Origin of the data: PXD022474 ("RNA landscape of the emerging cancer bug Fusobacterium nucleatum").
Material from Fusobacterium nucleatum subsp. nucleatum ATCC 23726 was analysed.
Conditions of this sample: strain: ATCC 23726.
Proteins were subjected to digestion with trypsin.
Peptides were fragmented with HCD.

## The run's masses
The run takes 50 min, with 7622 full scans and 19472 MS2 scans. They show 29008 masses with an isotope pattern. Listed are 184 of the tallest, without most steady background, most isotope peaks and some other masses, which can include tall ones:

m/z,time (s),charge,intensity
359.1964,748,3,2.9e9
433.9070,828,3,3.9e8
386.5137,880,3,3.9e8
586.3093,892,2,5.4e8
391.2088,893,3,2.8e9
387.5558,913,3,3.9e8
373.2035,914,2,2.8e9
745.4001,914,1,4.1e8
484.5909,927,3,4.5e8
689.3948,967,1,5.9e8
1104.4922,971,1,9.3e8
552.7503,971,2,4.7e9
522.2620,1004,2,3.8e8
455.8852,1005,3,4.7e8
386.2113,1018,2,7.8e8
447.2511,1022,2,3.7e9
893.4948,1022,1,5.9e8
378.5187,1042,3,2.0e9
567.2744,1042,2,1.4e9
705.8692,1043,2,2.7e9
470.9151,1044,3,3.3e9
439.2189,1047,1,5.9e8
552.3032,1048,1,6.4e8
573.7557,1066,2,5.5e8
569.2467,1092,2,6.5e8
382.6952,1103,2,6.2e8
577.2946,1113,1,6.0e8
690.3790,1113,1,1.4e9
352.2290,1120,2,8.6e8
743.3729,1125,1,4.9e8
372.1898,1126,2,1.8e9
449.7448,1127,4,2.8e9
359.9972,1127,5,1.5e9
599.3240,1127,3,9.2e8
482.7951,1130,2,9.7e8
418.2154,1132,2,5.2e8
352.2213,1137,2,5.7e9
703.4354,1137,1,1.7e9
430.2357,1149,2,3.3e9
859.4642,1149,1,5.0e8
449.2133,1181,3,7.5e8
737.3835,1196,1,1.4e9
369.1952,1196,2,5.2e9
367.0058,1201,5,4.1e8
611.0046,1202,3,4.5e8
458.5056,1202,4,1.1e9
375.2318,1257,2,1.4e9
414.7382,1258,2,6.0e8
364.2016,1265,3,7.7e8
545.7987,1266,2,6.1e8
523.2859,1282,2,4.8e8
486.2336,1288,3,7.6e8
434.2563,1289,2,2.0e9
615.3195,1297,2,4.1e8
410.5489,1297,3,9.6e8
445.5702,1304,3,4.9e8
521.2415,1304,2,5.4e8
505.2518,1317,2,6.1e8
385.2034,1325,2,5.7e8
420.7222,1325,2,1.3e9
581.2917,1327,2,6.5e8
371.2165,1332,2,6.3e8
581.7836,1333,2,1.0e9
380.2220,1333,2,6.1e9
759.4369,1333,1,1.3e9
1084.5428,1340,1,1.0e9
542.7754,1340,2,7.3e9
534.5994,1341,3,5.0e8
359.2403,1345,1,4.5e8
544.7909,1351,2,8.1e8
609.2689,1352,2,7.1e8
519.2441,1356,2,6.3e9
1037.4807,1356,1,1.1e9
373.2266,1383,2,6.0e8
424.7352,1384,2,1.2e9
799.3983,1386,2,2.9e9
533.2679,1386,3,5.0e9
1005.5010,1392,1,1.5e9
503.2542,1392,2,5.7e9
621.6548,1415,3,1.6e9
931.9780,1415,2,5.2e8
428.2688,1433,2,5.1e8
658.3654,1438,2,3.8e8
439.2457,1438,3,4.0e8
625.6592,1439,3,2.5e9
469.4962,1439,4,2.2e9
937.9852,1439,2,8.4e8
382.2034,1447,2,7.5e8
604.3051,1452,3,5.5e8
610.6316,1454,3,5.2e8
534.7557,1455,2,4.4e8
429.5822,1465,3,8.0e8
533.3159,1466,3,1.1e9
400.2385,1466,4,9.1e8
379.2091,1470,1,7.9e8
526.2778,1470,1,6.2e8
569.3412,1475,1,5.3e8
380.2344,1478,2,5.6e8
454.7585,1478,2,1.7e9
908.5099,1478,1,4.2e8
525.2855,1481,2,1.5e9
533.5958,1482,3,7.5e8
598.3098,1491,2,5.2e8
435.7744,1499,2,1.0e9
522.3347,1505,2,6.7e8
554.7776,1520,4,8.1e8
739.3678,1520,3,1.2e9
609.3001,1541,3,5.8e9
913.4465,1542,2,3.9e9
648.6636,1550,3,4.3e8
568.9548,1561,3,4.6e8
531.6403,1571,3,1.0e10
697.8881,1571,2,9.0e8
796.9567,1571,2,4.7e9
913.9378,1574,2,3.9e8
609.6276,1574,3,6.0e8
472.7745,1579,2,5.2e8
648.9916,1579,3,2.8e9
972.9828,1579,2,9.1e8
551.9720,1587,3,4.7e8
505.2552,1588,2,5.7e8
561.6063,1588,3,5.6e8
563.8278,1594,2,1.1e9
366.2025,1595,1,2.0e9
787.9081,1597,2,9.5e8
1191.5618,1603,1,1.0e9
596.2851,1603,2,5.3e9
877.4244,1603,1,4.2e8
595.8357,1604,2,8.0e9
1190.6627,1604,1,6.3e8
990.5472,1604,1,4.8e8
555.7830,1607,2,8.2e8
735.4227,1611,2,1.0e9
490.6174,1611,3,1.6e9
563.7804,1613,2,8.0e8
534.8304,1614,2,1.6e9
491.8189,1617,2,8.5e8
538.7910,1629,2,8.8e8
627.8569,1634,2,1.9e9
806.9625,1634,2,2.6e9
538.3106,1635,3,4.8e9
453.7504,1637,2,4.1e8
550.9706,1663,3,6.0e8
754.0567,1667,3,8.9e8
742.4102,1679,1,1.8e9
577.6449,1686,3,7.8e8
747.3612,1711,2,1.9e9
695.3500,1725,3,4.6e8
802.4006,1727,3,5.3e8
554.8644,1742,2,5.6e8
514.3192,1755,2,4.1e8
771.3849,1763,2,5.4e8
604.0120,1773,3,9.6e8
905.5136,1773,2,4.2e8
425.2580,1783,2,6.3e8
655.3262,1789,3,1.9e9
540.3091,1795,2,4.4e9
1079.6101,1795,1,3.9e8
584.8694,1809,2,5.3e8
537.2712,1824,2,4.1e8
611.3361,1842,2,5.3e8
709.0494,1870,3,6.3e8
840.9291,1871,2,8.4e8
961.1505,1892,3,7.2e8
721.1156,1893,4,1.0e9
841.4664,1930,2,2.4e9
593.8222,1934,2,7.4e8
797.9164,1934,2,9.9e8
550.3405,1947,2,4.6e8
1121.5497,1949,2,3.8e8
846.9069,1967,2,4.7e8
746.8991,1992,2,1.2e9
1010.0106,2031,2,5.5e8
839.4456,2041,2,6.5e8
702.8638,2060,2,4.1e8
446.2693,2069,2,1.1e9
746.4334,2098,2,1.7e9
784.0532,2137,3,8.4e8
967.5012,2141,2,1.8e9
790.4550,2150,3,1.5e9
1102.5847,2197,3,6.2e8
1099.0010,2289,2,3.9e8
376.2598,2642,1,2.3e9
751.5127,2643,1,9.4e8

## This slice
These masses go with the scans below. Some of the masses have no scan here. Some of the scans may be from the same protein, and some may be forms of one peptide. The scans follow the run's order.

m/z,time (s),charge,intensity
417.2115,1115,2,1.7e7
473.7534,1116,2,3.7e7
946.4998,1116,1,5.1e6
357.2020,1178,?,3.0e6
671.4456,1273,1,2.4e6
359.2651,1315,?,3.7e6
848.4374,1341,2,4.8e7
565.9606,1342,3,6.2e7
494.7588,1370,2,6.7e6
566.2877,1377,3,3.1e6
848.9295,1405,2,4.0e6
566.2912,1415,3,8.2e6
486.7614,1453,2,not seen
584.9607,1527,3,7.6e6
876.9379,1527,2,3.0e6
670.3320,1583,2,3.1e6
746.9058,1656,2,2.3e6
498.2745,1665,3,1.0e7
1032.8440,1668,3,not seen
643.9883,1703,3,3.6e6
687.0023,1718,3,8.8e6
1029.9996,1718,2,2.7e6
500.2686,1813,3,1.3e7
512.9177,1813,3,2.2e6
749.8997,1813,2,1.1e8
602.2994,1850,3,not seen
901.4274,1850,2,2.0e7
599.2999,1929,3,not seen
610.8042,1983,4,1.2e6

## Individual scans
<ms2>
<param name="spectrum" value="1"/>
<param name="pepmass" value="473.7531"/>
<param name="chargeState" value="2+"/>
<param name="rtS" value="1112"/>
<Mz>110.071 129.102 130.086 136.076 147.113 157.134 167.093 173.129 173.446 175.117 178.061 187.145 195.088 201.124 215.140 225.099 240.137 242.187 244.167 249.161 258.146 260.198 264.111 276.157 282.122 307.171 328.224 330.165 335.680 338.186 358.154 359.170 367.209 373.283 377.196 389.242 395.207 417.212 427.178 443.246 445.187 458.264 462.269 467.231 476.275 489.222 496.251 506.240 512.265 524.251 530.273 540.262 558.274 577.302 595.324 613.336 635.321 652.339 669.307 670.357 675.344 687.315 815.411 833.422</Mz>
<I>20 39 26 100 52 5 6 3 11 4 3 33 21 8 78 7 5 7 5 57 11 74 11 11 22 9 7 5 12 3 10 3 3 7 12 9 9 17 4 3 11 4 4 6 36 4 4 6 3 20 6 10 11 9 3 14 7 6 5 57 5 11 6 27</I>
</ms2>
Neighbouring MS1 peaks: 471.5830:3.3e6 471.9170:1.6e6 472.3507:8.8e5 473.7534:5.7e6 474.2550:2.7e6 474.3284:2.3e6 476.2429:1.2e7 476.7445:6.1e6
Peak annotations: 147.113 is y1 | 276.157 is y2 | 389.242 is y3 | 476.275 is y4 | 613.336 is y5 | 307.171 is y5++ | 670.357 is y6 | 335.680 is y6++ | 833.422 is y7 | 417.212 is y7++ | 558.274 is b5 | 129.102 is y1-H2O | 130.086 is y1-NH3 | 258.146 is y2-H2O | 458.264 is y4-H2O | 595.324 is y5-H2O | 815.411 is y7-H2O | 540.262 is b5-H2O | 249.161 is a2 | 530.273 is a5 | 167.093 is int GH-CO | 173.129 is int SL-CO | 195.088 is int GH | 201.124 is int SL | 225.099 is int HS | 264.111 is int GHS-H2O | 282.122 is int GHS | 338.186 is int HSL | 358.154 is int YGH | 395.207 is int GHSL | 445.187 is int YGHS | 467.231 is int HSLE | 110.071 is imm(H) | 136.076 is imm(Y)
Best hit: LYGHSLEK (confidence 0.99)
From: FAD dependent oxidoreductase (fixC, D5REM2)

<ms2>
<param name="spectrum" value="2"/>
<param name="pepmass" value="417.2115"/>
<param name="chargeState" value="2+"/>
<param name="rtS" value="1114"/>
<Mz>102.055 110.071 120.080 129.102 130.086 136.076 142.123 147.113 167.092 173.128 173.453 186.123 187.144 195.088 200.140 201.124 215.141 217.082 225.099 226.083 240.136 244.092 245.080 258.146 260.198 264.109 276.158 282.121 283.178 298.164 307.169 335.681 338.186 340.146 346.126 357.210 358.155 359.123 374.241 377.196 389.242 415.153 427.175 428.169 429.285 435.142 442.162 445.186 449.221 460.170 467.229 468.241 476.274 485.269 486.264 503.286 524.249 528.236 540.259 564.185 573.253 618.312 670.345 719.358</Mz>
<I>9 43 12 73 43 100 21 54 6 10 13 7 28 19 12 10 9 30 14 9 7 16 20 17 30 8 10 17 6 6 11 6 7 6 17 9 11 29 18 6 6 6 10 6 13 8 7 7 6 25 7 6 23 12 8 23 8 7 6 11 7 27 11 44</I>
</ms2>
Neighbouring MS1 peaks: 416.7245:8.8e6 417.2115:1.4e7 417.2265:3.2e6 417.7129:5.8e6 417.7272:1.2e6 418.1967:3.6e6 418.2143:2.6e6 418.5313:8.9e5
Against scan 1, the neutral mass is about 113.08 Da lighter. The two peak together, so the shorter may have broken off the longer in the ion source. Recurring here: that scan's y1, y2, y3, y4, y5++, y6 and y6++. Moved by the same mass: scan 1's b5 to 445.186 (b4 here).
Peak annotations: 147.113 is y1 | 276.158 is y2 | 389.242 is y3 | 476.274 is y4 | 307.169 is y5++ | 670.345 is y6 | 335.681 is y6++ | 358.155 is b3 | 445.186 is b4 | 129.102 is y1-H2O | 130.086 is y1-NH3 | 258.146 is y2-H2O | 298.164 is y5-H2O++ | 340.146 is b3-H2O | 427.175 is b4-H2O | 540.259 is b5-H2O | 264.109 is int GHS-H2O | 282.121 is int GHS | 338.186 is int HSL | 467.229 is int HSLE | 102.055 is imm(E) | 110.071 is imm(H) | 136.076 is imm(Y)
Best hit: YGHSLEK (confidence 0.99)
From: FAD dependent oxidoreductase (fixC, D5REM2)

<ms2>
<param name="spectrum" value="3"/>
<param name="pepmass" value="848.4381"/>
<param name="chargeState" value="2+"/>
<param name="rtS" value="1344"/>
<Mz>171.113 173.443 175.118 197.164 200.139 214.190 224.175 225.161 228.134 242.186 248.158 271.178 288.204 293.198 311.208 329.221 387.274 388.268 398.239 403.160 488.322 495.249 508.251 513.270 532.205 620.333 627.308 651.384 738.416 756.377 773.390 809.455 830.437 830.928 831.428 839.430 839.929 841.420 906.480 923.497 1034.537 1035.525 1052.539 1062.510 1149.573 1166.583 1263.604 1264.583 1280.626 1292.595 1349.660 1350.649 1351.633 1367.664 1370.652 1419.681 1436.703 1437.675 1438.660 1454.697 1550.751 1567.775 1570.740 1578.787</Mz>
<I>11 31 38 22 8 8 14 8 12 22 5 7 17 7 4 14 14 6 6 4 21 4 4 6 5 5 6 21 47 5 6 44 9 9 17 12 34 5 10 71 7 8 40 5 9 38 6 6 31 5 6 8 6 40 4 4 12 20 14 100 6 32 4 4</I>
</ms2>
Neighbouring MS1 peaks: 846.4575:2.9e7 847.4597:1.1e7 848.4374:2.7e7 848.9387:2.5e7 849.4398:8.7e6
Peak annotations: 175.118 is y1 | 288.204 is y2 | 387.274 is y3 | 488.322 is y4 | 651.384 is y5 | 738.416 is y6 | 809.455 is y7 | 923.497 is y8 | 1052.539 is y9 | 1166.583 is y10 | 1280.626 is y11 | 1367.664 is y12 | 1454.697 is y13 | 1567.775 is y14 | 242.186 is b2 | 329.221 is b3 | 271.178 is y2-NH3 | 1034.537 is y9-H2O | 1263.604 is y11-NH3 | 1349.660 is y12-H2O | 1437.675 is y13-NH3 | 1550.751 is y14-NH3 | 224.175 is b2-H2O | 225.161 is b2-NH3 | 311.208 is b3-H2O | 398.239 is b4-H2O | 513.270 is b5-NH3 | 627.308 is b6-NH3 | 214.190 is a2 | 839.430 is precursor-H2O++ | 839.929 is precursor-NH3++ | 403.160 is int SSNN
Best hit: KLSSNNENASYTVLR (confidence 0.99)
From: FAD dependent oxidoreductase (fixC, D5REM2)

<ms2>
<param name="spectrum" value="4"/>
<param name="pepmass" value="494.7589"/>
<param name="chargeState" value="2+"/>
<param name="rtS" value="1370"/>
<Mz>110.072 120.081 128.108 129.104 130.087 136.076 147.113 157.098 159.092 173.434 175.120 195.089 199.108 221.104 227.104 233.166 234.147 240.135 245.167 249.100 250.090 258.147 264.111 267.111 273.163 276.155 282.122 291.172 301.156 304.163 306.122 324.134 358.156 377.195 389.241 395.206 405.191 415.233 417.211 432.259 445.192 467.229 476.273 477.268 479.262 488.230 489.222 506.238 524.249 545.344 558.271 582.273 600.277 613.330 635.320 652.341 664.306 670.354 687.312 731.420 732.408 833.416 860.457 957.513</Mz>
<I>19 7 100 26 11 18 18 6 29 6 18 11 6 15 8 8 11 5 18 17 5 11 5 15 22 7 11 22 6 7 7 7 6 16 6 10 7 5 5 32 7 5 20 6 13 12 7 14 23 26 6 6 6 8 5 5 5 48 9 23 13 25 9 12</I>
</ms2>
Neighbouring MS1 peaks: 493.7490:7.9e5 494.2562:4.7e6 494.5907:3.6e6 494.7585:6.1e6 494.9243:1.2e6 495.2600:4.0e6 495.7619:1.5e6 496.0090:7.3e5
Against scan 1, the neutral mass is about 42.01 Da heavier. Shared peaks include scan 1's y1, y2, y3, y4, y5, y6, y7 and y7++. Shifted by that mass: scan 1's b5 to 600.277.
Peak annotations: 147.113 is y1 | 276.155 is y2 | 389.241 is y3 | 476.273 is y4 | 613.330 is y5 | 670.354 is y6 | 833.416 is y7 | 417.211 is y7++ | 600.277 is b5 | 129.104 is y1-H2O | 130.087 is y1-NH3 | 258.147 is y2-H2O | 652.341 is y6-H2O | 301.156 is b2-H2O | 582.273 is b5-H2O | 128.108 is a1 | 291.172 is a2 | 264.111 is int GHS-H2O | 282.122 is int GHS | 395.206 is int GHSL | 110.072 is imm(H) | 136.076 is imm(Y)
Best hit: [+42.0106]-LYGHSLEK (confidence 0.85)
From: FAD dependent oxidoreductase (fixC, D5REM2)

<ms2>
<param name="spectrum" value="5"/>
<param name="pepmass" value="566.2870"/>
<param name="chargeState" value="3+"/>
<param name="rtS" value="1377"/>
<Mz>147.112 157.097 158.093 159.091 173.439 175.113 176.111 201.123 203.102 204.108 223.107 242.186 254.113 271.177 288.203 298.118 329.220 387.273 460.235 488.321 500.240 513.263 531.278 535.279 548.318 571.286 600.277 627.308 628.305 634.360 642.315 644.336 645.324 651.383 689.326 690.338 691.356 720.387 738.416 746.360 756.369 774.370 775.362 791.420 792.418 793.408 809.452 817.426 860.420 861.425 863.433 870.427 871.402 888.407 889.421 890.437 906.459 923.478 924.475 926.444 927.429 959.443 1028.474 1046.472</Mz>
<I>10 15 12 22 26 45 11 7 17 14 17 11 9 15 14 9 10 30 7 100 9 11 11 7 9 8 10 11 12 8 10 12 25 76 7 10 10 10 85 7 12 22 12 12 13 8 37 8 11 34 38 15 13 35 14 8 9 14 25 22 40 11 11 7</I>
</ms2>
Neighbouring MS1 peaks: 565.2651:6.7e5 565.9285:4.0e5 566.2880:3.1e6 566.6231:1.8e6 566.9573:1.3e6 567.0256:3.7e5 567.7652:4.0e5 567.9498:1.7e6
Compared with scan 3, this peptide measures about 0.98 Da heavier. Shared peaks include that scan's b2, b3, y2, y3, y4, y5, y6 and y7.
Peak annotations: 288.203 is y2 | 387.273 is y3 | 488.321 is y4 | 651.383 is y5 | 738.416 is y6 | 809.452 is y7 | 242.186 is b2 | 329.220 is b3 | 531.278 is b5 | 645.324 is b6 | 774.370 is b7 | 888.407 is b8 | 959.443 is b9 | 1046.472 is b10 | 158.093 is y1-NH3 | 271.177 is y2-NH3 | 634.360 is y5-NH3 | 792.418 is y7-NH3 | 906.459 is y8-NH3 | 513.263 is b5-H2O | 627.308 is b6-H2O | 1028.474 is b10-H2O | 201.123 is int LS
Best hit: KLSSN[+0.9840]NENASYTVLR (confidence 0.80); else KLSSNNEN[+0.9840]ASYTVLR (confidence 0.10); else KLSSNN[+0.9840]ENASYTVLR (confidence 0.05)
Positional isomers that this scan does not fully resolve.
From: FAD dependent oxidoreductase (fixC, D5REM2)

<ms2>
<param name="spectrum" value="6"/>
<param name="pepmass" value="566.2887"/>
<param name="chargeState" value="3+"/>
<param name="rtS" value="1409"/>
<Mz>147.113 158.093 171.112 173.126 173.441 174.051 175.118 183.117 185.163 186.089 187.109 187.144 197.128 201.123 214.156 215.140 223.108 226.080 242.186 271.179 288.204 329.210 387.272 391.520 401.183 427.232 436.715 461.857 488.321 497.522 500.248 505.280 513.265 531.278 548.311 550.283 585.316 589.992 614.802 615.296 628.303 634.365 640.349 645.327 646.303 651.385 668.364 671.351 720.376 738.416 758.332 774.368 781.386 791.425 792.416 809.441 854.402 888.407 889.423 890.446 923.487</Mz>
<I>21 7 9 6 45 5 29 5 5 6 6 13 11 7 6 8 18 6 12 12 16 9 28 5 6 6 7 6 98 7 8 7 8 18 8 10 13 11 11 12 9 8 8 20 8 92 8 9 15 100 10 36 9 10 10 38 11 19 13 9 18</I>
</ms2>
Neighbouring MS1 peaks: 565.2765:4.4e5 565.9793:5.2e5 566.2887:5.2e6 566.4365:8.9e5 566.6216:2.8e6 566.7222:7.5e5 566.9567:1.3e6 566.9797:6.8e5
Compared with scan 3, the neutral mass is about 0.98 Da heavier. Recurring here: that scan's y1, y2, y3, y4, y5, y6, y7 and y8.
Peak annotations: 175.118 is y1 | 288.204 is y2 | 387.272 is y3 | 488.321 is y4 | 651.385 is y5 | 738.416 is y6 | 809.441 is y7 | 923.487 is y8 | 242.186 is b2 | 531.278 is b5 | 645.327 is b6 | 774.368 is b7 | 888.407 is b8 | 158.093 is y1-NH3 | 271.179 is y2-NH3 | 634.365 is y5-NH3 | 792.416 is y7-NH3 | 513.265 is b5-H2O | 628.303 is b6-NH3 | 186.089 is int NA | 201.123 is int LS
Best hit: KLSSN[+0.9840]NENASYTVLR (confidence 0.90)
From: FAD dependent oxidoreductase (fixC, D5REM2)

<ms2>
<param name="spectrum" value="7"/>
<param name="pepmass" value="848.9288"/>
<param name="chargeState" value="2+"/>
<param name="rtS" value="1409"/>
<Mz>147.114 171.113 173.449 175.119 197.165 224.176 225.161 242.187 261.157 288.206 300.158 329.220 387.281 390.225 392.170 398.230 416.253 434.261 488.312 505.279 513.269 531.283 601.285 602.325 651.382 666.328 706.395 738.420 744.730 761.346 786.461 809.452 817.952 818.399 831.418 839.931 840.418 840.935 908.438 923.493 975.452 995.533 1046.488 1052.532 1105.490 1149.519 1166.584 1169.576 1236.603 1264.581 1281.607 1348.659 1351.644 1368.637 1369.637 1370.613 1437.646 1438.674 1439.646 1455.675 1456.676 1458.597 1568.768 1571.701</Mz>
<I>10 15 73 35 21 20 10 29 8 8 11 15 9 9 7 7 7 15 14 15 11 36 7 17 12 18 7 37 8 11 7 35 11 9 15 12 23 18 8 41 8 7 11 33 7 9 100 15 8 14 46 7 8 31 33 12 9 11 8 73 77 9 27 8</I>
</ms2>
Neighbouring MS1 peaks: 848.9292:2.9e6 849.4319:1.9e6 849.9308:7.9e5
The same neutral mass as scan 6, in a different charge state and at about the same time. The peaks in common include that scan's b5, y1, y2, y4, y5, y6, y7 and y8.
Peak annotations: 175.119 is y1 | 288.206 is y2 | 488.312 is y4 | 651.382 is y5 | 738.420 is y6 | 809.452 is y7 | 923.493 is y8 | 1052.532 is y9 | 1166.584 is y10 | 1281.607 is y11 | 1368.637 is y12 | 1455.675 is y13 | 1568.768 is y14 | 242.187 is b2 | 329.220 is b3 | 416.253 is b4 | 531.283 is b5 | 1046.488 is b10 | 1264.581 is y11-NH3 | 1437.646 is y13-H2O | 224.176 is b2-H2O | 225.161 is b2-NH3 | 513.269 is b5-H2O | 839.931 is precursor-H2O++ | 840.418 is precursor-NH3++ | 1369.637 is y12 isotope | 1456.676 is y13 isotope
Best hit: KLSSN[+0.9840]NENASYTVLR (confidence 0.99)
From: FAD dependent oxidoreductase (fixC, D5REM2)

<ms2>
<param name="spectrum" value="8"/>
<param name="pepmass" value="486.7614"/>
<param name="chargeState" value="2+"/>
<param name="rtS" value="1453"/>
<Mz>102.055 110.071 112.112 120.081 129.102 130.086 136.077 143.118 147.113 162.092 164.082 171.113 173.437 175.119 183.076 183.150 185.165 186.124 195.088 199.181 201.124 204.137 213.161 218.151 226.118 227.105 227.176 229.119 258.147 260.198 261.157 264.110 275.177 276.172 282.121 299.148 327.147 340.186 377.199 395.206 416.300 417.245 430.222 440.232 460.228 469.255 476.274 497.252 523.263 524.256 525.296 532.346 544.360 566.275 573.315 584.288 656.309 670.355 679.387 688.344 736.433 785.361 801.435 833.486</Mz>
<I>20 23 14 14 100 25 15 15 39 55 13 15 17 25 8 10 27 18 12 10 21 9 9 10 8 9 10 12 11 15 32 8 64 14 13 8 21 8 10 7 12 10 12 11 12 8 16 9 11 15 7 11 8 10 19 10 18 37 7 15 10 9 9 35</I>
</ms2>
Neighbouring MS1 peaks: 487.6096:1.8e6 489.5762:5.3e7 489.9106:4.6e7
Relative to scan 1, this peptide measures about 26.02 Da heavier. Recurring here: scan 1's y1, y4 and y6. Shifted by that mass: that scan's b5 to 584.288.
Peak annotations: 147.113 is y1 | 476.274 is y4 | 670.355 is y6 | 497.252 is b4 | 584.288 is b5 | 129.102 is y1-H2O | 130.086 is y1-NH3 | 258.147 is y2-H2O | 566.275 is b5-H2O | 340.186 is b6-H2O++ | 112.112 is a1 | 275.177 is a2 | 469.255 is a4 | 264.110 is int GHS-H2O | 282.121 is int GHS | 395.206 is int GHSL | 102.055 is imm(E) | 110.071 is imm(H) | 136.077 is imm(Y)
Best hit: [+26.0157]-LYGHSLEK (confidence 0.75)
From: FAD dependent oxidoreductase (fixC, D5REM2), if the peptide is right

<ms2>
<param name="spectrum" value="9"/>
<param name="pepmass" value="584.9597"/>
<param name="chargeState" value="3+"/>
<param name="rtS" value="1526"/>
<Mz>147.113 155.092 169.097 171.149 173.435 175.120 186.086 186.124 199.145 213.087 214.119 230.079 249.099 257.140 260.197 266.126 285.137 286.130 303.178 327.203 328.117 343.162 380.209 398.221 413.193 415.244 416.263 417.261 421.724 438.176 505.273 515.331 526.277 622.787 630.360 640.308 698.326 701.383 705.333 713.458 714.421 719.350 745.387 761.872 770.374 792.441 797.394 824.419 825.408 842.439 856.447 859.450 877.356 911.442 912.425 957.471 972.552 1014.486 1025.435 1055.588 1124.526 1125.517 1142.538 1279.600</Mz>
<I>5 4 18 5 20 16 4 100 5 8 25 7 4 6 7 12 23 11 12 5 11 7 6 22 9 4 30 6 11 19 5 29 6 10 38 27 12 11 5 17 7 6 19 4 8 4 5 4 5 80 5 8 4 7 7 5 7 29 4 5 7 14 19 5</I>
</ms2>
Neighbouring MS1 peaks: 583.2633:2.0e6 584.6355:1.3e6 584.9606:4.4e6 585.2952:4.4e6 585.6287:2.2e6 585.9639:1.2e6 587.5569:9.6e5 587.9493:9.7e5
Peak annotations: 175.120 is y1 | 303.178 is y2 | 416.263 is y3 | 515.331 is y4 | 630.360 is y5 | 745.387 is y6 | 842.439 is y7 | 421.724 is y7++ | 957.471 is y8 | 1014.486 is y9 | 1142.538 is y10 | 1279.600 is y11 | 640.308 is y11++ | 214.119 is b2 | 327.203 is b3 | 911.442 is b8 | 825.408 is y7-NH3 | 1124.526 is y10-H2O | 1125.517 is y10-NH3 | 705.333 is y12-NH3++ | 761.872 is y13-NH3++ | 186.124 is a2 | 186.086 is int QG | 213.087 is int DP | 257.140 is int FH-CO | 266.126 is int HQ | 285.137 is int FH | 328.117 is int DPD | 398.221 is int IFH | 413.193 is int FHQ | 438.176 is int HQGD | 526.277 is int IFHQ
Best hit: NVIFHQGDPDDVIQR (confidence 0.99)
From: Cytidylyltransferase (spsF, D5RFG0)

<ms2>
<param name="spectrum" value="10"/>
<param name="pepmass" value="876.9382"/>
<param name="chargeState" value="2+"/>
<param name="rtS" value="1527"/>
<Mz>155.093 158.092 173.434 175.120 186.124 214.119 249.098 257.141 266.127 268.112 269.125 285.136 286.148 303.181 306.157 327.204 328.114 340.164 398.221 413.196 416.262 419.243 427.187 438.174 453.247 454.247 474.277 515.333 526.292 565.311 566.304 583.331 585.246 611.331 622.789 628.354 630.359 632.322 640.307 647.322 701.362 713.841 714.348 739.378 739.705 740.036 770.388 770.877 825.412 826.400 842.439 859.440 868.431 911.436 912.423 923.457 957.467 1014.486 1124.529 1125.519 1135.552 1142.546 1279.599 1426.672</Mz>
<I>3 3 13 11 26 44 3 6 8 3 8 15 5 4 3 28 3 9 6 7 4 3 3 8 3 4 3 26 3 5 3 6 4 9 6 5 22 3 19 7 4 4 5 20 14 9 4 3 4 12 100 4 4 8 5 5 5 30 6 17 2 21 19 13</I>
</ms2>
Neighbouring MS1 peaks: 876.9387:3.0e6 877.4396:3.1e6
The same neutral mass as scan 9, at another charge and at about the same time. Recurring here: scan 9's y4, y5, y7, y8, y9, y10, y11 and y11++.
Peak annotations: 175.120 is y1 | 303.181 is y2 | 416.262 is y3 | 515.333 is y4 | 630.359 is y5 | 842.439 is y7 | 957.467 is y8 | 1014.486 is y9 | 1142.546 is y10 | 1279.599 is y11 | 640.307 is y11++ | 1426.672 is y12 | 713.841 is y12++ | 770.388 is y13++ | 214.119 is b2 | 327.204 is b3 | 474.277 is b4 | 611.331 is b5 | 911.436 is b8 | 158.092 is y1-NH3 | 286.148 is y2-NH3 | 825.412 is y7-NH3 | 1124.529 is y10-H2O | 1125.519 is y10-NH3 | 186.124 is a2 | 868.431 is precursor-NH3++ | 257.141 is int FH-CO | 266.127 is int HQ | 285.136 is int FH | 328.114 is int DPD | 398.221 is int IFH | 413.196 is int FHQ | 427.187 is int PDDV | 438.174 is int HQGD | 714.348 is y12++ isotope
Best hit: NVIFHQGDPDDVIQR (confidence 0.99)
From: Cytidylyltransferase (spsF, D5RFG0)

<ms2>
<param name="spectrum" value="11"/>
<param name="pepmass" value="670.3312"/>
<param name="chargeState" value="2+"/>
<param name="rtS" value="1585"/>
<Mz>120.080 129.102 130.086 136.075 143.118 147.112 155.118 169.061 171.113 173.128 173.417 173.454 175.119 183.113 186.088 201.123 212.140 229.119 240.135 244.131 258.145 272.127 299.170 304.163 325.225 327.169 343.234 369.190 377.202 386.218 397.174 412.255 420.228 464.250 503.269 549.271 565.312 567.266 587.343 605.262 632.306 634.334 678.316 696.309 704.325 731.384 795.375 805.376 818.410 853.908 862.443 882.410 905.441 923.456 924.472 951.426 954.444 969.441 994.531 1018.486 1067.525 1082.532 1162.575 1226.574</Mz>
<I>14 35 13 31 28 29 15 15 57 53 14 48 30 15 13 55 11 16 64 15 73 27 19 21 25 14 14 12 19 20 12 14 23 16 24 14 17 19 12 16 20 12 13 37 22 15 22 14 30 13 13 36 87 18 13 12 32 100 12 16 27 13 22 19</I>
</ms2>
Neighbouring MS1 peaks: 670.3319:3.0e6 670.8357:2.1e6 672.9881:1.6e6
Peak annotations: 147.112 is y1 | 420.228 is y3 | 567.266 is y4 | 696.309 is y5 | 795.375 is y6 | 882.410 is y7 | 969.441 is y8 | 1082.532 is y9 | 1226.574 is y11 | 171.113 is b2 | 258.145 is b3 | 129.102 is y1-H2O | 130.086 is y1-NH3 | 503.269 is y4-CH4SO | 632.306 is y5-CH4SO | 818.410 is y7-CH4SO | 905.441 is y8-CH4SO | 951.426 is y8-H2O | 1162.575 is y11-CH4SO | 240.135 is b3-H2O | 143.118 is a2
Best hit: IGSISSVEM[+15.9949]C[+57.0215]IK (confidence 0.99)
From: Cytidylyltransferase (spsF, D5RFG0)

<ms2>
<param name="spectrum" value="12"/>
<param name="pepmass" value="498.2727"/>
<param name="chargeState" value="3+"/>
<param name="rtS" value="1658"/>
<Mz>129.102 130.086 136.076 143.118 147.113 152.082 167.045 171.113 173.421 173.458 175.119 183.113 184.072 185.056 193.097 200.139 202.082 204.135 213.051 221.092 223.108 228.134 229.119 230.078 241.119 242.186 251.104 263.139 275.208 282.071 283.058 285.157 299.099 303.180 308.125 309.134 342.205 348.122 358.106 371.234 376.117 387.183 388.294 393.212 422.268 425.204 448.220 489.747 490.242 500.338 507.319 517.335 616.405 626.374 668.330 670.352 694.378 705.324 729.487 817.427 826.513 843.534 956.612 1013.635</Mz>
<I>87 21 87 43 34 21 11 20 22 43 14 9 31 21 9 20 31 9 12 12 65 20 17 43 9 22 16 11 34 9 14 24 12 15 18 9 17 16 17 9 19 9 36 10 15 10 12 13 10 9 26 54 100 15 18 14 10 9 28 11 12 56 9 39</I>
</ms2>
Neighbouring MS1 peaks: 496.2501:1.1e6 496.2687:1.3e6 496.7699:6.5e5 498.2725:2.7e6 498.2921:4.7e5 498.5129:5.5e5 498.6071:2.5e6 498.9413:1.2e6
Peak annotations: 147.113 is y1 | 275.208 is y2 | 388.294 is y3 | 517.335 is y4 | 616.405 is y5 | 729.487 is y6 | 843.534 is y7 | 422.268 is y7++ | 956.612 is y8 | 1013.635 is y9 | 507.319 is y9++ | 230.078 is b2 | 129.102 is y1-H2O | 130.086 is y1-NH3 | 826.513 is y7-NH3 | 213.051 is b2-NH3 | 299.099 is b3-H2O | 202.082 is a2 | 143.118 is int GL-CO | 171.113 is int GL | 193.097 is int YG-CO | 200.139 is int LN-CO | 221.092 is int YG | 223.108 is int SY-CO | 228.134 is int LN | 229.119 is int VE | 242.186 is int LK | 251.104 is int SY | 285.157 is int GLN | 308.125 is int SYG | 342.205 is int IVE | 448.220 is int YGLN | 136.076 is imm(Y)
Best hit: NDSYGLNIVELKK (confidence 0.99)
From: Cytidylyltransferase (spsF, D5RFG0)

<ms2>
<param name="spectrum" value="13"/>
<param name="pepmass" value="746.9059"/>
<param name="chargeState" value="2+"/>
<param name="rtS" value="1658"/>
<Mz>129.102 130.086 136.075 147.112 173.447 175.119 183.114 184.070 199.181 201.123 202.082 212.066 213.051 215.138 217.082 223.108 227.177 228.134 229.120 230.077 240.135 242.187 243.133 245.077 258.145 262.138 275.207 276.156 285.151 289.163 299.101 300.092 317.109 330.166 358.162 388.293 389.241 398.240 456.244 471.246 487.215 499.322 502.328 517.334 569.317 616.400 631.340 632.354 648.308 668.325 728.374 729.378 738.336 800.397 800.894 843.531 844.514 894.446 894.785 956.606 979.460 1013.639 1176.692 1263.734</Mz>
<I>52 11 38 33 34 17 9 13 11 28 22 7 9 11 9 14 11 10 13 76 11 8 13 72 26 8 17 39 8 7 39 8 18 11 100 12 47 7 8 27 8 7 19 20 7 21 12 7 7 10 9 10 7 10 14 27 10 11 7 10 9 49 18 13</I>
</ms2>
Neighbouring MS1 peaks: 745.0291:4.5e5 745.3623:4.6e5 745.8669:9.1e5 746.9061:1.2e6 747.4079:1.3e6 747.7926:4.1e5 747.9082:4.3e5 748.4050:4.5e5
Same neutral mass as scan 12, at another charge and at about the same time. Shared peaks include scan 12's y1, y2, y3, y4, y5, y7, y8 and y9.
Peak annotations: 147.112 is y1 | 275.207 is y2 | 388.293 is y3 | 517.334 is y4 | 616.400 is y5 | 843.531 is y7 | 956.606 is y8 | 1013.639 is y9 | 1176.692 is y10 | 1263.734 is y11 | 230.077 is b2 | 317.109 is b3 | 129.102 is y1-H2O | 130.086 is y1-NH3 | 499.322 is y4-H2O | 212.066 is b2-H2O | 213.051 is b2-NH3 | 299.101 is b3-H2O | 202.082 is a2 | 398.240 is int GLNI | 456.244 is int NIVE | 136.075 is imm(Y)
Best hit: NDSYGLNIVELKK (confidence 0.99)
From: Cytidylyltransferase (spsF, D5RFG0)

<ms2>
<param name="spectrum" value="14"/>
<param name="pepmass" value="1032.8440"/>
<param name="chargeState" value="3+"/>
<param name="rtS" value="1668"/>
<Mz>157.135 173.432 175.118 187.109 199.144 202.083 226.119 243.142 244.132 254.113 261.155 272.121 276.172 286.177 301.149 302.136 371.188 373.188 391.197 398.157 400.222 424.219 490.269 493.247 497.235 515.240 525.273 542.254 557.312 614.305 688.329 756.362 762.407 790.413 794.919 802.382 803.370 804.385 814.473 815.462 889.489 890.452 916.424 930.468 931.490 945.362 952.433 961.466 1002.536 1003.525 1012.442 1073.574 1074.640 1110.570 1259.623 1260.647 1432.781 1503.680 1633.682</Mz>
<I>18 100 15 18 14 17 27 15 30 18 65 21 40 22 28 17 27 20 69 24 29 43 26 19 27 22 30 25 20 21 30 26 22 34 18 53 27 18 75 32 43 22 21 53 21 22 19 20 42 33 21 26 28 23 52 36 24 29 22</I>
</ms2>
Peak annotations: 261.155 is y2 | 424.219 is y3 | 525.273 is y4 | 688.329 is y5 | 802.382 is y6 | 930.468 is y7 | 1259.623 is y10 | 1503.680 is y12 | 276.172 is b2 | 391.197 is b3 | 490.269 is b4 | 790.413 is b7 | 889.489 is b8 | 244.132 is y2-NH3 | 952.433 is y16-H2O++ | 373.188 is b3-H2O | 286.177 is int SVV | 301.149 is int VNS | 400.222 is int VNSV
Best hit: FKDVNSVVLATSTTEEDSELKNYTYNK isolated at M+1 (confidence 0.99)
From: Cytidylyltransferase (spsF, D5RFG0)

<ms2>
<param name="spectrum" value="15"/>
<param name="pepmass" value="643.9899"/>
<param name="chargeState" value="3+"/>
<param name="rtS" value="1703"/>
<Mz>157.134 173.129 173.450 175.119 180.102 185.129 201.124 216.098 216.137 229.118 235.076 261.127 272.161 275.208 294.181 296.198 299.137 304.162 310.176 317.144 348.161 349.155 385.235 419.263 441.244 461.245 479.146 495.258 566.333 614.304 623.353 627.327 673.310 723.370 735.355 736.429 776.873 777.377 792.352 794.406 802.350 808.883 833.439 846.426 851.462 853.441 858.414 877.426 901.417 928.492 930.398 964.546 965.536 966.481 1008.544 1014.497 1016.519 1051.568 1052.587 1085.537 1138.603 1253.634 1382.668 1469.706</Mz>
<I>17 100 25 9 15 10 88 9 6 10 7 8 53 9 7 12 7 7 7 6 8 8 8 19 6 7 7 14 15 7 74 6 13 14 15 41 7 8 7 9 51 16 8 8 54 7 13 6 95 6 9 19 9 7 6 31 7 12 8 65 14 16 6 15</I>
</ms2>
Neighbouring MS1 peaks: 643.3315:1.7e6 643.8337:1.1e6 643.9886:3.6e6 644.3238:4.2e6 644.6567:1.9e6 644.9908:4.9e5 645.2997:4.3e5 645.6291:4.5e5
Peak annotations: 275.208 is y2 | 419.263 is y4 | 566.333 is y5 | 623.353 is y6 | 736.429 is y7 | 851.462 is y8 | 964.546 is y9 | 1051.568 is y10 | 1138.603 is y11 | 1253.634 is y12 | 627.327 is y12++ | 1382.668 is y13 | 1469.706 is y14 | 735.355 is y14++ | 808.883 is y15++ | 201.124 is b2 | 461.245 is b4 | 792.352 is b7 | 833.439 is y8-H2O | 776.873 is y15-CH4SO++ | 296.198 is b3-H2O | 173.129 is a2 | 229.118 is int LD | 235.076 is int M[+15.9949]S | 261.127 is int LM[+15.9949] | 348.161 is int SLM[+15.9949] | 479.146 is int M[+15.9949]SED | 777.377 is y15-CH4SO++ isotope
Best hit: ISLM[+15.9949]SEDSSLDIGFGSKK (confidence 0.99)
From: FAD dependent oxidoreductase (fixC, D5REM2)

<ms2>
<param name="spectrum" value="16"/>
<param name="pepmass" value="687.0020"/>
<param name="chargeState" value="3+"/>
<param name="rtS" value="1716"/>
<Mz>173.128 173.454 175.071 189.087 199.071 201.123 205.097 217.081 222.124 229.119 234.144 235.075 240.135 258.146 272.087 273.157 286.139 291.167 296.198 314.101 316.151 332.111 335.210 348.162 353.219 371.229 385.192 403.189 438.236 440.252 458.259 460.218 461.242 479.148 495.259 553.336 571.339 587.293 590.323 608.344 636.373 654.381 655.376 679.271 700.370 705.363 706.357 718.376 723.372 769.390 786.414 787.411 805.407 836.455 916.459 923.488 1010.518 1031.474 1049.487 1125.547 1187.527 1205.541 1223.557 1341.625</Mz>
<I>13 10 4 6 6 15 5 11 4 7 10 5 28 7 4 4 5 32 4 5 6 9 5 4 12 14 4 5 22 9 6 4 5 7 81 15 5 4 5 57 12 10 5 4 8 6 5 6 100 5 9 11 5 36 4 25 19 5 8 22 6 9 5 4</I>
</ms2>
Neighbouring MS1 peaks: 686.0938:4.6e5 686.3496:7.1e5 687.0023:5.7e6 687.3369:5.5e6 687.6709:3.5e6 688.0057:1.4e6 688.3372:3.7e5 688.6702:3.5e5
Peak annotations: 234.144 is y2 | 291.167 is y3 | 438.236 is y4 | 495.259 is y5 | 608.344 is y6 | 723.372 is y7 | 836.455 is y8 | 923.488 is y9 | 1010.518 is y10 | 1125.547 is y11 | 1341.625 is y13 | 258.146 is b2 | 371.229 is b3 | 458.259 is b4 | 571.339 is b5 | 718.376 is b6 | 805.407 is b7 | 1049.487 is b9 | 1223.557 is b11 | 273.157 is y3-H2O | 590.323 is y6-H2O | 705.363 is y7-H2O | 240.135 is b2-H2O | 353.219 is b3-H2O | 440.252 is b4-H2O | 553.336 is b5-H2O | 654.381 is b6-CH4SO | 700.370 is b6-H2O | 787.411 is b7-H2O | 916.459 is b8-H2O | 1031.474 is b9-H2O | 1205.541 is b11-H2O | 173.128 is int IS-CO | 175.071 is int SS | 189.087 is int SE-CO | 199.071 is int SE-H2O | 201.123 is int IS | 205.097 is int GF | 217.081 is int SE | 229.119 is int LD | 235.075 is int M[+15.9949]S | 286.139 is int DIG | 314.101 is int SED-H2O | 316.151 is int SLD | 332.111 is int SED | 348.162 is int SLM[+15.9949] | 461.242 is int ISLM[+15.9949] | 479.148 is int M[+15.9949]SED
Best hit: EKISLM[+15.9949]SEDSSLDIGFGSK (confidence 0.99)
From: FAD dependent oxidoreductase (fixC, D5REM2)

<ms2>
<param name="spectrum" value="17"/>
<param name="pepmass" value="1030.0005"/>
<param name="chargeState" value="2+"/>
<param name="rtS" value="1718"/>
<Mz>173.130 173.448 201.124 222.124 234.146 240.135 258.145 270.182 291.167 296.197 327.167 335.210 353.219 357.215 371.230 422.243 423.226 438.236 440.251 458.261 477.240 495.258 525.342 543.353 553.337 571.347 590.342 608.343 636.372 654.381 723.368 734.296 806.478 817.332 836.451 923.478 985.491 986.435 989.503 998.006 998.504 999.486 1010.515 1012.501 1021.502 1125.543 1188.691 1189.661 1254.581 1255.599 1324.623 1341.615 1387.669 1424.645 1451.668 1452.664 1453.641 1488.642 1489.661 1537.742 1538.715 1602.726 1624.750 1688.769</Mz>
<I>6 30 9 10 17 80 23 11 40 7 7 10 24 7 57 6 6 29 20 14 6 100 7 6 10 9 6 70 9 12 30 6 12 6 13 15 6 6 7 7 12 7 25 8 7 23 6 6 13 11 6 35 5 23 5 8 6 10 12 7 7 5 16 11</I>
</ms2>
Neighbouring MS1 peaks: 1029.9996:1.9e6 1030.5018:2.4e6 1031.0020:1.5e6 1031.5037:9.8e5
The same neutral mass as scan 16, in a different charge state and at about the same time. Shared peaks include scan 16's y5, y6, y7, y8, y9, y10, y11 and y13.
Peak annotations: 234.146 is y2 | 291.167 is y3 | 438.236 is y4 | 495.258 is y5 | 608.343 is y6 | 723.368 is y7 | 836.451 is y8 | 923.478 is y9 | 1010.515 is y10 | 1125.543 is y11 | 1254.581 is y12 | 1341.615 is y13 | 1488.642 is y14 | 1688.769 is y16 | 258.145 is b2 | 371.230 is b3 | 458.261 is b4 | 571.347 is b5 | 1451.668 is b13 | 477.240 is y5-H2O | 1537.742 is y15-CH4SO | 240.135 is b2-H2O | 353.219 is b3-H2O | 440.251 is b4-H2O | 553.337 is b5-H2O | 654.381 is b6-CH4SO | 985.491 is b9-CH4SO | 1387.669 is b13-CH4SO | 543.353 is a5 | 998.006 is precursor-CH4SO++ | 173.130 is int IS-CO | 201.124 is int IS | 998.504 is precursor-CH4SO++ isotope | 1452.664 is b13 isotope
Best hit: EKISLM[+15.9949]SEDSSLDIGFGSK (confidence 0.99)
From: FAD dependent oxidoreductase (fixC, D5REM2)

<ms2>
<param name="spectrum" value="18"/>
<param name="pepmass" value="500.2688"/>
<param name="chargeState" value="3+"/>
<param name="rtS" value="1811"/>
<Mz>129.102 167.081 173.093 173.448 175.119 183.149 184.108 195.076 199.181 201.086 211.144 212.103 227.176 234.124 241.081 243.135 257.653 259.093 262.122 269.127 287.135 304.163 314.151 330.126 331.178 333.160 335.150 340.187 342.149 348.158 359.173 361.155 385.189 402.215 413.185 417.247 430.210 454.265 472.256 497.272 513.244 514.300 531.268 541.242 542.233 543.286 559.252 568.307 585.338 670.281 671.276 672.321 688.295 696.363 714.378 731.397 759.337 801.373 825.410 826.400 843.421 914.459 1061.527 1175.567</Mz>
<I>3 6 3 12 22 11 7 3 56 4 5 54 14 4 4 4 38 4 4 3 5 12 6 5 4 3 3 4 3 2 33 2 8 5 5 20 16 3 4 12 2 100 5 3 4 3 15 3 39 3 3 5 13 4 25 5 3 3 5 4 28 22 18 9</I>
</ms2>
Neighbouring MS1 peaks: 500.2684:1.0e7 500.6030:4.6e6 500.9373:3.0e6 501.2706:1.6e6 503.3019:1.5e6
Peak annotations: 175.119 is y1 | 304.163 is y2 | 417.247 is y3 | 514.300 is y4 | 257.653 is y4++ | 714.378 is y6 | 843.421 is y7 | 1061.527 is y9 | 531.268 is y9++ | 1175.567 is y10 | 227.176 is b2 | 585.338 is b5 | 914.459 is b8 | 287.135 is y2-NH3 | 497.272 is y4-NH3 | 696.363 is y6-H2O | 825.410 is y7-H2O | 826.400 is y7-NH3 | 568.307 is b5-NH3 | 199.181 is a2 | 173.093 is int AE-CO | 183.149 is int IP-CO | 184.108 is int PN-CO | 201.086 is int AE | 211.144 is int IP | 212.103 is int PN | 241.081 is int EE-H2O | 243.135 is int IE | 259.093 is int EE | 340.187 is int PIE | 348.158 is int FAE | 359.173 is int PNF | 430.210 is int PNFA | 472.256 is int IPNF | 559.252 is int PNFAE | 688.295 is int PNFAEE
Best hit: IIPNFAEEAPIER (confidence 0.99)
From: FAD dependent oxidoreductase (fixC, D5REM2)

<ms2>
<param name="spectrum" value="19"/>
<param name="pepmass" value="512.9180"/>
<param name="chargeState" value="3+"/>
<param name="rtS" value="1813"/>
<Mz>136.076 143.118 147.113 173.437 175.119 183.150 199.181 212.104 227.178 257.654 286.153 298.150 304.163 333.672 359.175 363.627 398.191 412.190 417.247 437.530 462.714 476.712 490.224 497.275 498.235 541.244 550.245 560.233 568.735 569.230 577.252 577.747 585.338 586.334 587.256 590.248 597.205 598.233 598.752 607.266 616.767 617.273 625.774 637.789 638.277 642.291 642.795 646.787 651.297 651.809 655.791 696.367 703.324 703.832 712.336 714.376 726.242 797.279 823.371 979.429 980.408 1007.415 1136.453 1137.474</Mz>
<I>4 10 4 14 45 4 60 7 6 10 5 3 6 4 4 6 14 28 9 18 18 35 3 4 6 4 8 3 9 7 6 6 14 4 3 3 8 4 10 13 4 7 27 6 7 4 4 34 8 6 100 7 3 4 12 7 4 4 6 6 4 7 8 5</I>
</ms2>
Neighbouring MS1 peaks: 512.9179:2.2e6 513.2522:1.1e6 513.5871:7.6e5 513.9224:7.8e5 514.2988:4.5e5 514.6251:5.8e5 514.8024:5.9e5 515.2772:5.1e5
Relative to scan 18, the neutral mass is about 37.95 Da heavier. Recurring here: that scan's b2, b5, y1, y2, y3, y4++ and y6. Shifted by that mass, divided by the ion's charge: scan 18's y9++ to 550.245.
Peak annotations: 175.119 is y1 | 304.163 is y2 | 417.247 is y3 | 257.654 is y4++ | 714.376 is y6 | 476.712 is y8++ | 550.245 is y9++ | 607.266 is y10++ | 655.791 is y11++ | 437.530 is y11+++ | 712.336 is y12++ | 227.178 is b2 | 585.338 is b5 | 823.371 is b7 | 286.153 is y2-H2O | 497.275 is y4-NH3 | 696.367 is y6-H2O | 541.244 is y9-H2O++ | 598.752 is y10-NH3++ | 646.787 is y11-H2O++ | 703.324 is y12-H2O++ | 199.181 is a2 | 212.104 is int PN | 359.175 is int PNF | 726.242 is int PNFAE[+37.9469]E
Best hit: IIPNFAEEAPIER plus a calcium ion in place of two protons (+37.947 Da), site not determined (confidence 0.90)
From: FAD dependent oxidoreductase (fixC, D5REM2)

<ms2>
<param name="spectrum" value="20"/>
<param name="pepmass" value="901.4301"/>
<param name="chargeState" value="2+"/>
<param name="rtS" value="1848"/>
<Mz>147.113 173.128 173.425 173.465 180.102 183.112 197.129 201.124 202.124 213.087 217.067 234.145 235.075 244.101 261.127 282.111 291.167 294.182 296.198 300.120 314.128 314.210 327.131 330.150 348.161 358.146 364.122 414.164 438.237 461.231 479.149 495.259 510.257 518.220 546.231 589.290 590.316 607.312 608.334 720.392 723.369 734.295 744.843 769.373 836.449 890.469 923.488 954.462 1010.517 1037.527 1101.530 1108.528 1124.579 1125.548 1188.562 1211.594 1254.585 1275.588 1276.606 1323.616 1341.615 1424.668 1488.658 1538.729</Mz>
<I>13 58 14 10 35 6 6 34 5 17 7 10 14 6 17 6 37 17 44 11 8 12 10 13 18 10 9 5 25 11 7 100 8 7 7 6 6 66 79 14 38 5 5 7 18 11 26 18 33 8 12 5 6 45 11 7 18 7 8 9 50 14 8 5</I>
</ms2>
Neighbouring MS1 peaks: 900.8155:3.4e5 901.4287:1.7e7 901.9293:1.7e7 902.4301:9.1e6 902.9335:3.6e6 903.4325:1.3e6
Relative to scan 15, this peptide measures about 128.10 Da lighter. Shared peaks include that scan's b2. Shifted by that mass: that scan's y4 to 291.167 (y3 here), y5 to 438.237 (y4 here), y6 to 495.259 (y5 here), y7 to 608.334 (y6 here), y8 to 723.369 (y7 here).
Peak annotations: 147.113 is y1 | 234.145 is y2 | 291.167 is y3 | 438.237 is y4 | 495.259 is y5 | 608.334 is y6 | 723.369 is y7 | 836.449 is y8 | 923.488 is y9 | 1010.517 is y10 | 1125.548 is y11 | 1254.585 is y12 | 1341.615 is y13 | 1488.658 is y14 | 744.843 is y14++ | 201.124 is b2 | 314.210 is b3 | 1108.528 is y11-NH3 | 1323.616 is y13-H2O | 183.112 is b2-H2O | 296.198 is b3-H2O | 173.128 is a2 | 235.075 is int M[+15.9949]S | 261.127 is int LM[+15.9949] | 330.150 is int SLM[+15.9949]-H2O | 348.161 is int SLM[+15.9949] | 479.149 is int M[+15.9949]SED
Best hit: ISLM[+15.9949]SEDSSLDIGFGSK (confidence 0.99)
From: FAD dependent oxidoreductase (fixC, D5REM2)

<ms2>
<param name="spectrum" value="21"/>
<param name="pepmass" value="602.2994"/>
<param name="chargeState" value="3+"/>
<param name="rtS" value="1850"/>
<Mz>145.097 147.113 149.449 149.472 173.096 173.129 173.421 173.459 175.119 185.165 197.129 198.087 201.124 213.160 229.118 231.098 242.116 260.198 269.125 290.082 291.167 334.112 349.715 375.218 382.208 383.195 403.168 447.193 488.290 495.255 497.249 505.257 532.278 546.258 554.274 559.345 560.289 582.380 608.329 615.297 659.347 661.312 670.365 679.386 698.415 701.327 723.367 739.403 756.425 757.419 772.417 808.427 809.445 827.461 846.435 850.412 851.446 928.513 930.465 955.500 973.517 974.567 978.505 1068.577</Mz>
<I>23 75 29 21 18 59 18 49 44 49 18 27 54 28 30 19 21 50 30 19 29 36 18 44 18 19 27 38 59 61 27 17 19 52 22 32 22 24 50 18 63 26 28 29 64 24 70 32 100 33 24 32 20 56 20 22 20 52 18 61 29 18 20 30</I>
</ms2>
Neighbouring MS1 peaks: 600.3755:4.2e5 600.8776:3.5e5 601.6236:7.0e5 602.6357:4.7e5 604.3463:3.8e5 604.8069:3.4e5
Peak annotations: 147.113 is y1 | 291.167 is y3 | 495.255 is y5 | 723.367 is y7 | 201.124 is b2 | 497.249 is y10-NH3++ | 554.274 is y11-H2O++ | 173.129 is a2
Best hit: ISLM[+15.9949]SEDSSLDIGFGSK isolated at M+3 (confidence 0.65)
From: FAD dependent oxidoreductase (fixC, D5REM2), if the peptide is right

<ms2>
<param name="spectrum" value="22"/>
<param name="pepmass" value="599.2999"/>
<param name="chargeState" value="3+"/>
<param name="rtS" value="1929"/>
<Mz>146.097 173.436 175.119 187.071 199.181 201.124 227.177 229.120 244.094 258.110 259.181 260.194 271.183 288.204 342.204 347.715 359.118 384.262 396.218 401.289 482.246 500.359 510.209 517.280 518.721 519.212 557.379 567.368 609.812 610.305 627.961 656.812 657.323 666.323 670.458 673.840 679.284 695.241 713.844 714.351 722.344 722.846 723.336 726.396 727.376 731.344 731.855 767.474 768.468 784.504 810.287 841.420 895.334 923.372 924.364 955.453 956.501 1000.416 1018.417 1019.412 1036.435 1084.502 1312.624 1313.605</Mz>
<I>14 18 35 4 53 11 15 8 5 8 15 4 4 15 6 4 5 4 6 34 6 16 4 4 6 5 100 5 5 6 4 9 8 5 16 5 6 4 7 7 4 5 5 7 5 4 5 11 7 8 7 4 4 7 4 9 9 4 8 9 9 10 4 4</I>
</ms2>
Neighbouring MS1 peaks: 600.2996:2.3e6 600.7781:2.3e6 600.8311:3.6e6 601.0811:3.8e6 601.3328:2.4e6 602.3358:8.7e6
Peak annotations: 175.119 is y1 | 726.396 is y5 | 955.453 is y7 | 1084.502 is y8 | 1312.624 is y10 | 656.812 is y10++ | 258.110 is b3 | 841.420 is b8
Best hit: AGELIDIENDFEFKR (confidence 0.90)
From: Cytidylyltransferase (spsF, D5RFG0)

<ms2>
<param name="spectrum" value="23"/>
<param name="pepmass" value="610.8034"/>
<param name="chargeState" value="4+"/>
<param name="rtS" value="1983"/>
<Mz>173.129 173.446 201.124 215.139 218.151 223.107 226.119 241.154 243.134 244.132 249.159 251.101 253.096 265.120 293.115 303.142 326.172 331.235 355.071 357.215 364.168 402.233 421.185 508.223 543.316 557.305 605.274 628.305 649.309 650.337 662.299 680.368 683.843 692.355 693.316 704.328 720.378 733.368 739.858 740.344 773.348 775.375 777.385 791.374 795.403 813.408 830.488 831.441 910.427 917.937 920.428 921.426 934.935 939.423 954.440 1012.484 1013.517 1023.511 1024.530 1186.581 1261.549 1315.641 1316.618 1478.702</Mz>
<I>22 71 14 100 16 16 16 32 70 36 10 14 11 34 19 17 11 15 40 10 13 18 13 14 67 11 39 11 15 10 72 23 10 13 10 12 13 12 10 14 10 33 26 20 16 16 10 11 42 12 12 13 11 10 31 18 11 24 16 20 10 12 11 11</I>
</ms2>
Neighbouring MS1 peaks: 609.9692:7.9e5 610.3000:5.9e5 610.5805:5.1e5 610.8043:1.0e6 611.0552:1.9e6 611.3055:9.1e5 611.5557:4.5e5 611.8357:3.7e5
Peak annotations: 218.151 is y2 | 331.235 is y3 | 543.316 is y5 | 680.368 is y6 | 795.403 is y7 | 910.427 is y8 | 1023.511 is y9 | 1186.581 is y10 | 1315.641 is y11 | 1478.702 is y12 | 739.858 is y12++ | 917.937 is y15++ | 733.368 is y18+++ | 243.134 is b2 | 201.124 is y2-NH3 | 777.385 is y7-H2O | 649.309 is y11-H2O++ | 831.441 is b7-H2O | 215.139 is a2 | 326.172 is int PDI | 357.215 is int IDK
Best hit: IEYSIDKLYEYLDDHPDIAK (confidence 0.99)
From: Cytidylyltransferase (spsF, D5RFG0)

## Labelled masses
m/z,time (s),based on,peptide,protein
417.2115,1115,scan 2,YGHSLEK,fixC
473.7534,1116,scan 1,LYGHSLEK,fixC
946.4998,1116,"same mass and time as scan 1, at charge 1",LYGHSLEK,fixC
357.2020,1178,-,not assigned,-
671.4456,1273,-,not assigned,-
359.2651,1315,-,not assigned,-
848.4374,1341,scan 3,KLSSNNENASYTVLR,fixC
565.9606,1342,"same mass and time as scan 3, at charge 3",KLSSNNENASYTVLR,fixC
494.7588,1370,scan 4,[+42.0106]-LYGHSLEK,fixC
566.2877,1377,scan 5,KLSSN[+0.9840]NENASYTVLR (site uncertain),fixC
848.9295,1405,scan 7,KLSSN[+0.9840]NENASYTVLR,fixC
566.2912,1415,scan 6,KLSSN[+0.9840]NENASYTVLR,fixC
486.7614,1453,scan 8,[+26.0157]-LYGHSLEK (uncertain),"fixC, if the peptide is right"
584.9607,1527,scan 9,NVIFHQGDPDDVIQR,spsF
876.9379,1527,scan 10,NVIFHQGDPDDVIQR,spsF
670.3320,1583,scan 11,IGSISSVEM[+15.9949]C[+57.0215]IK,spsF
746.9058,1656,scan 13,NDSYGLNIVELKK,spsF
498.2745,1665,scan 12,NDSYGLNIVELKK,spsF
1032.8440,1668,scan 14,FKDVNSVVLATSTTEEDSELKNYTYNK isolated at M+1,spsF
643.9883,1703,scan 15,ISLM[+15.9949]SEDSSLDIGFGSKK,fixC
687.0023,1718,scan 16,EKISLM[+15.9949]SEDSSLDIGFGSK,fixC
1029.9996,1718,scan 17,EKISLM[+15.9949]SEDSSLDIGFGSK,fixC
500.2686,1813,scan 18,IIPNFAEEAPIER,fixC
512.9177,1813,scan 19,"IIPNFAEEAPIER and a calcium ion in place of two protons (+37.947 Da), position not fixed by the fragments",fixC
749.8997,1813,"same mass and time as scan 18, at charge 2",IIPNFAEEAPIER,fixC
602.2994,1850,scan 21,ISLM[+15.9949]SEDSSLDIGFGSK isolated at M+3 (uncertain),"fixC, if the peptide is right"
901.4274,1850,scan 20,ISLM[+15.9949]SEDSSLDIGFGSK,fixC
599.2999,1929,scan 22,AGELIDIENDFEFKR,spsF
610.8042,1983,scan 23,IEYSIDKLYEYLDDHPDIAK,spsF

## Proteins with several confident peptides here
- Scans 1, 2, 3, 4, 5, 6, 7, 15, 16, 17, 18, 19 and 20: 7 peptides of FAD dependent oxidoreductase (fixC, D5REM2). These scans cover residues 50-70 and 75-108 of its 431 residues. Scans 8 and 21 may belong here too.
- Scans 9, 10, 11, 12, 13, 14, 22 and 23: 6 peptides of Cytidylyltransferase (spsF, D5RFG0). These scans cover residues 285-312, 361-372, 377-418 and 547-566 of its 595 residues.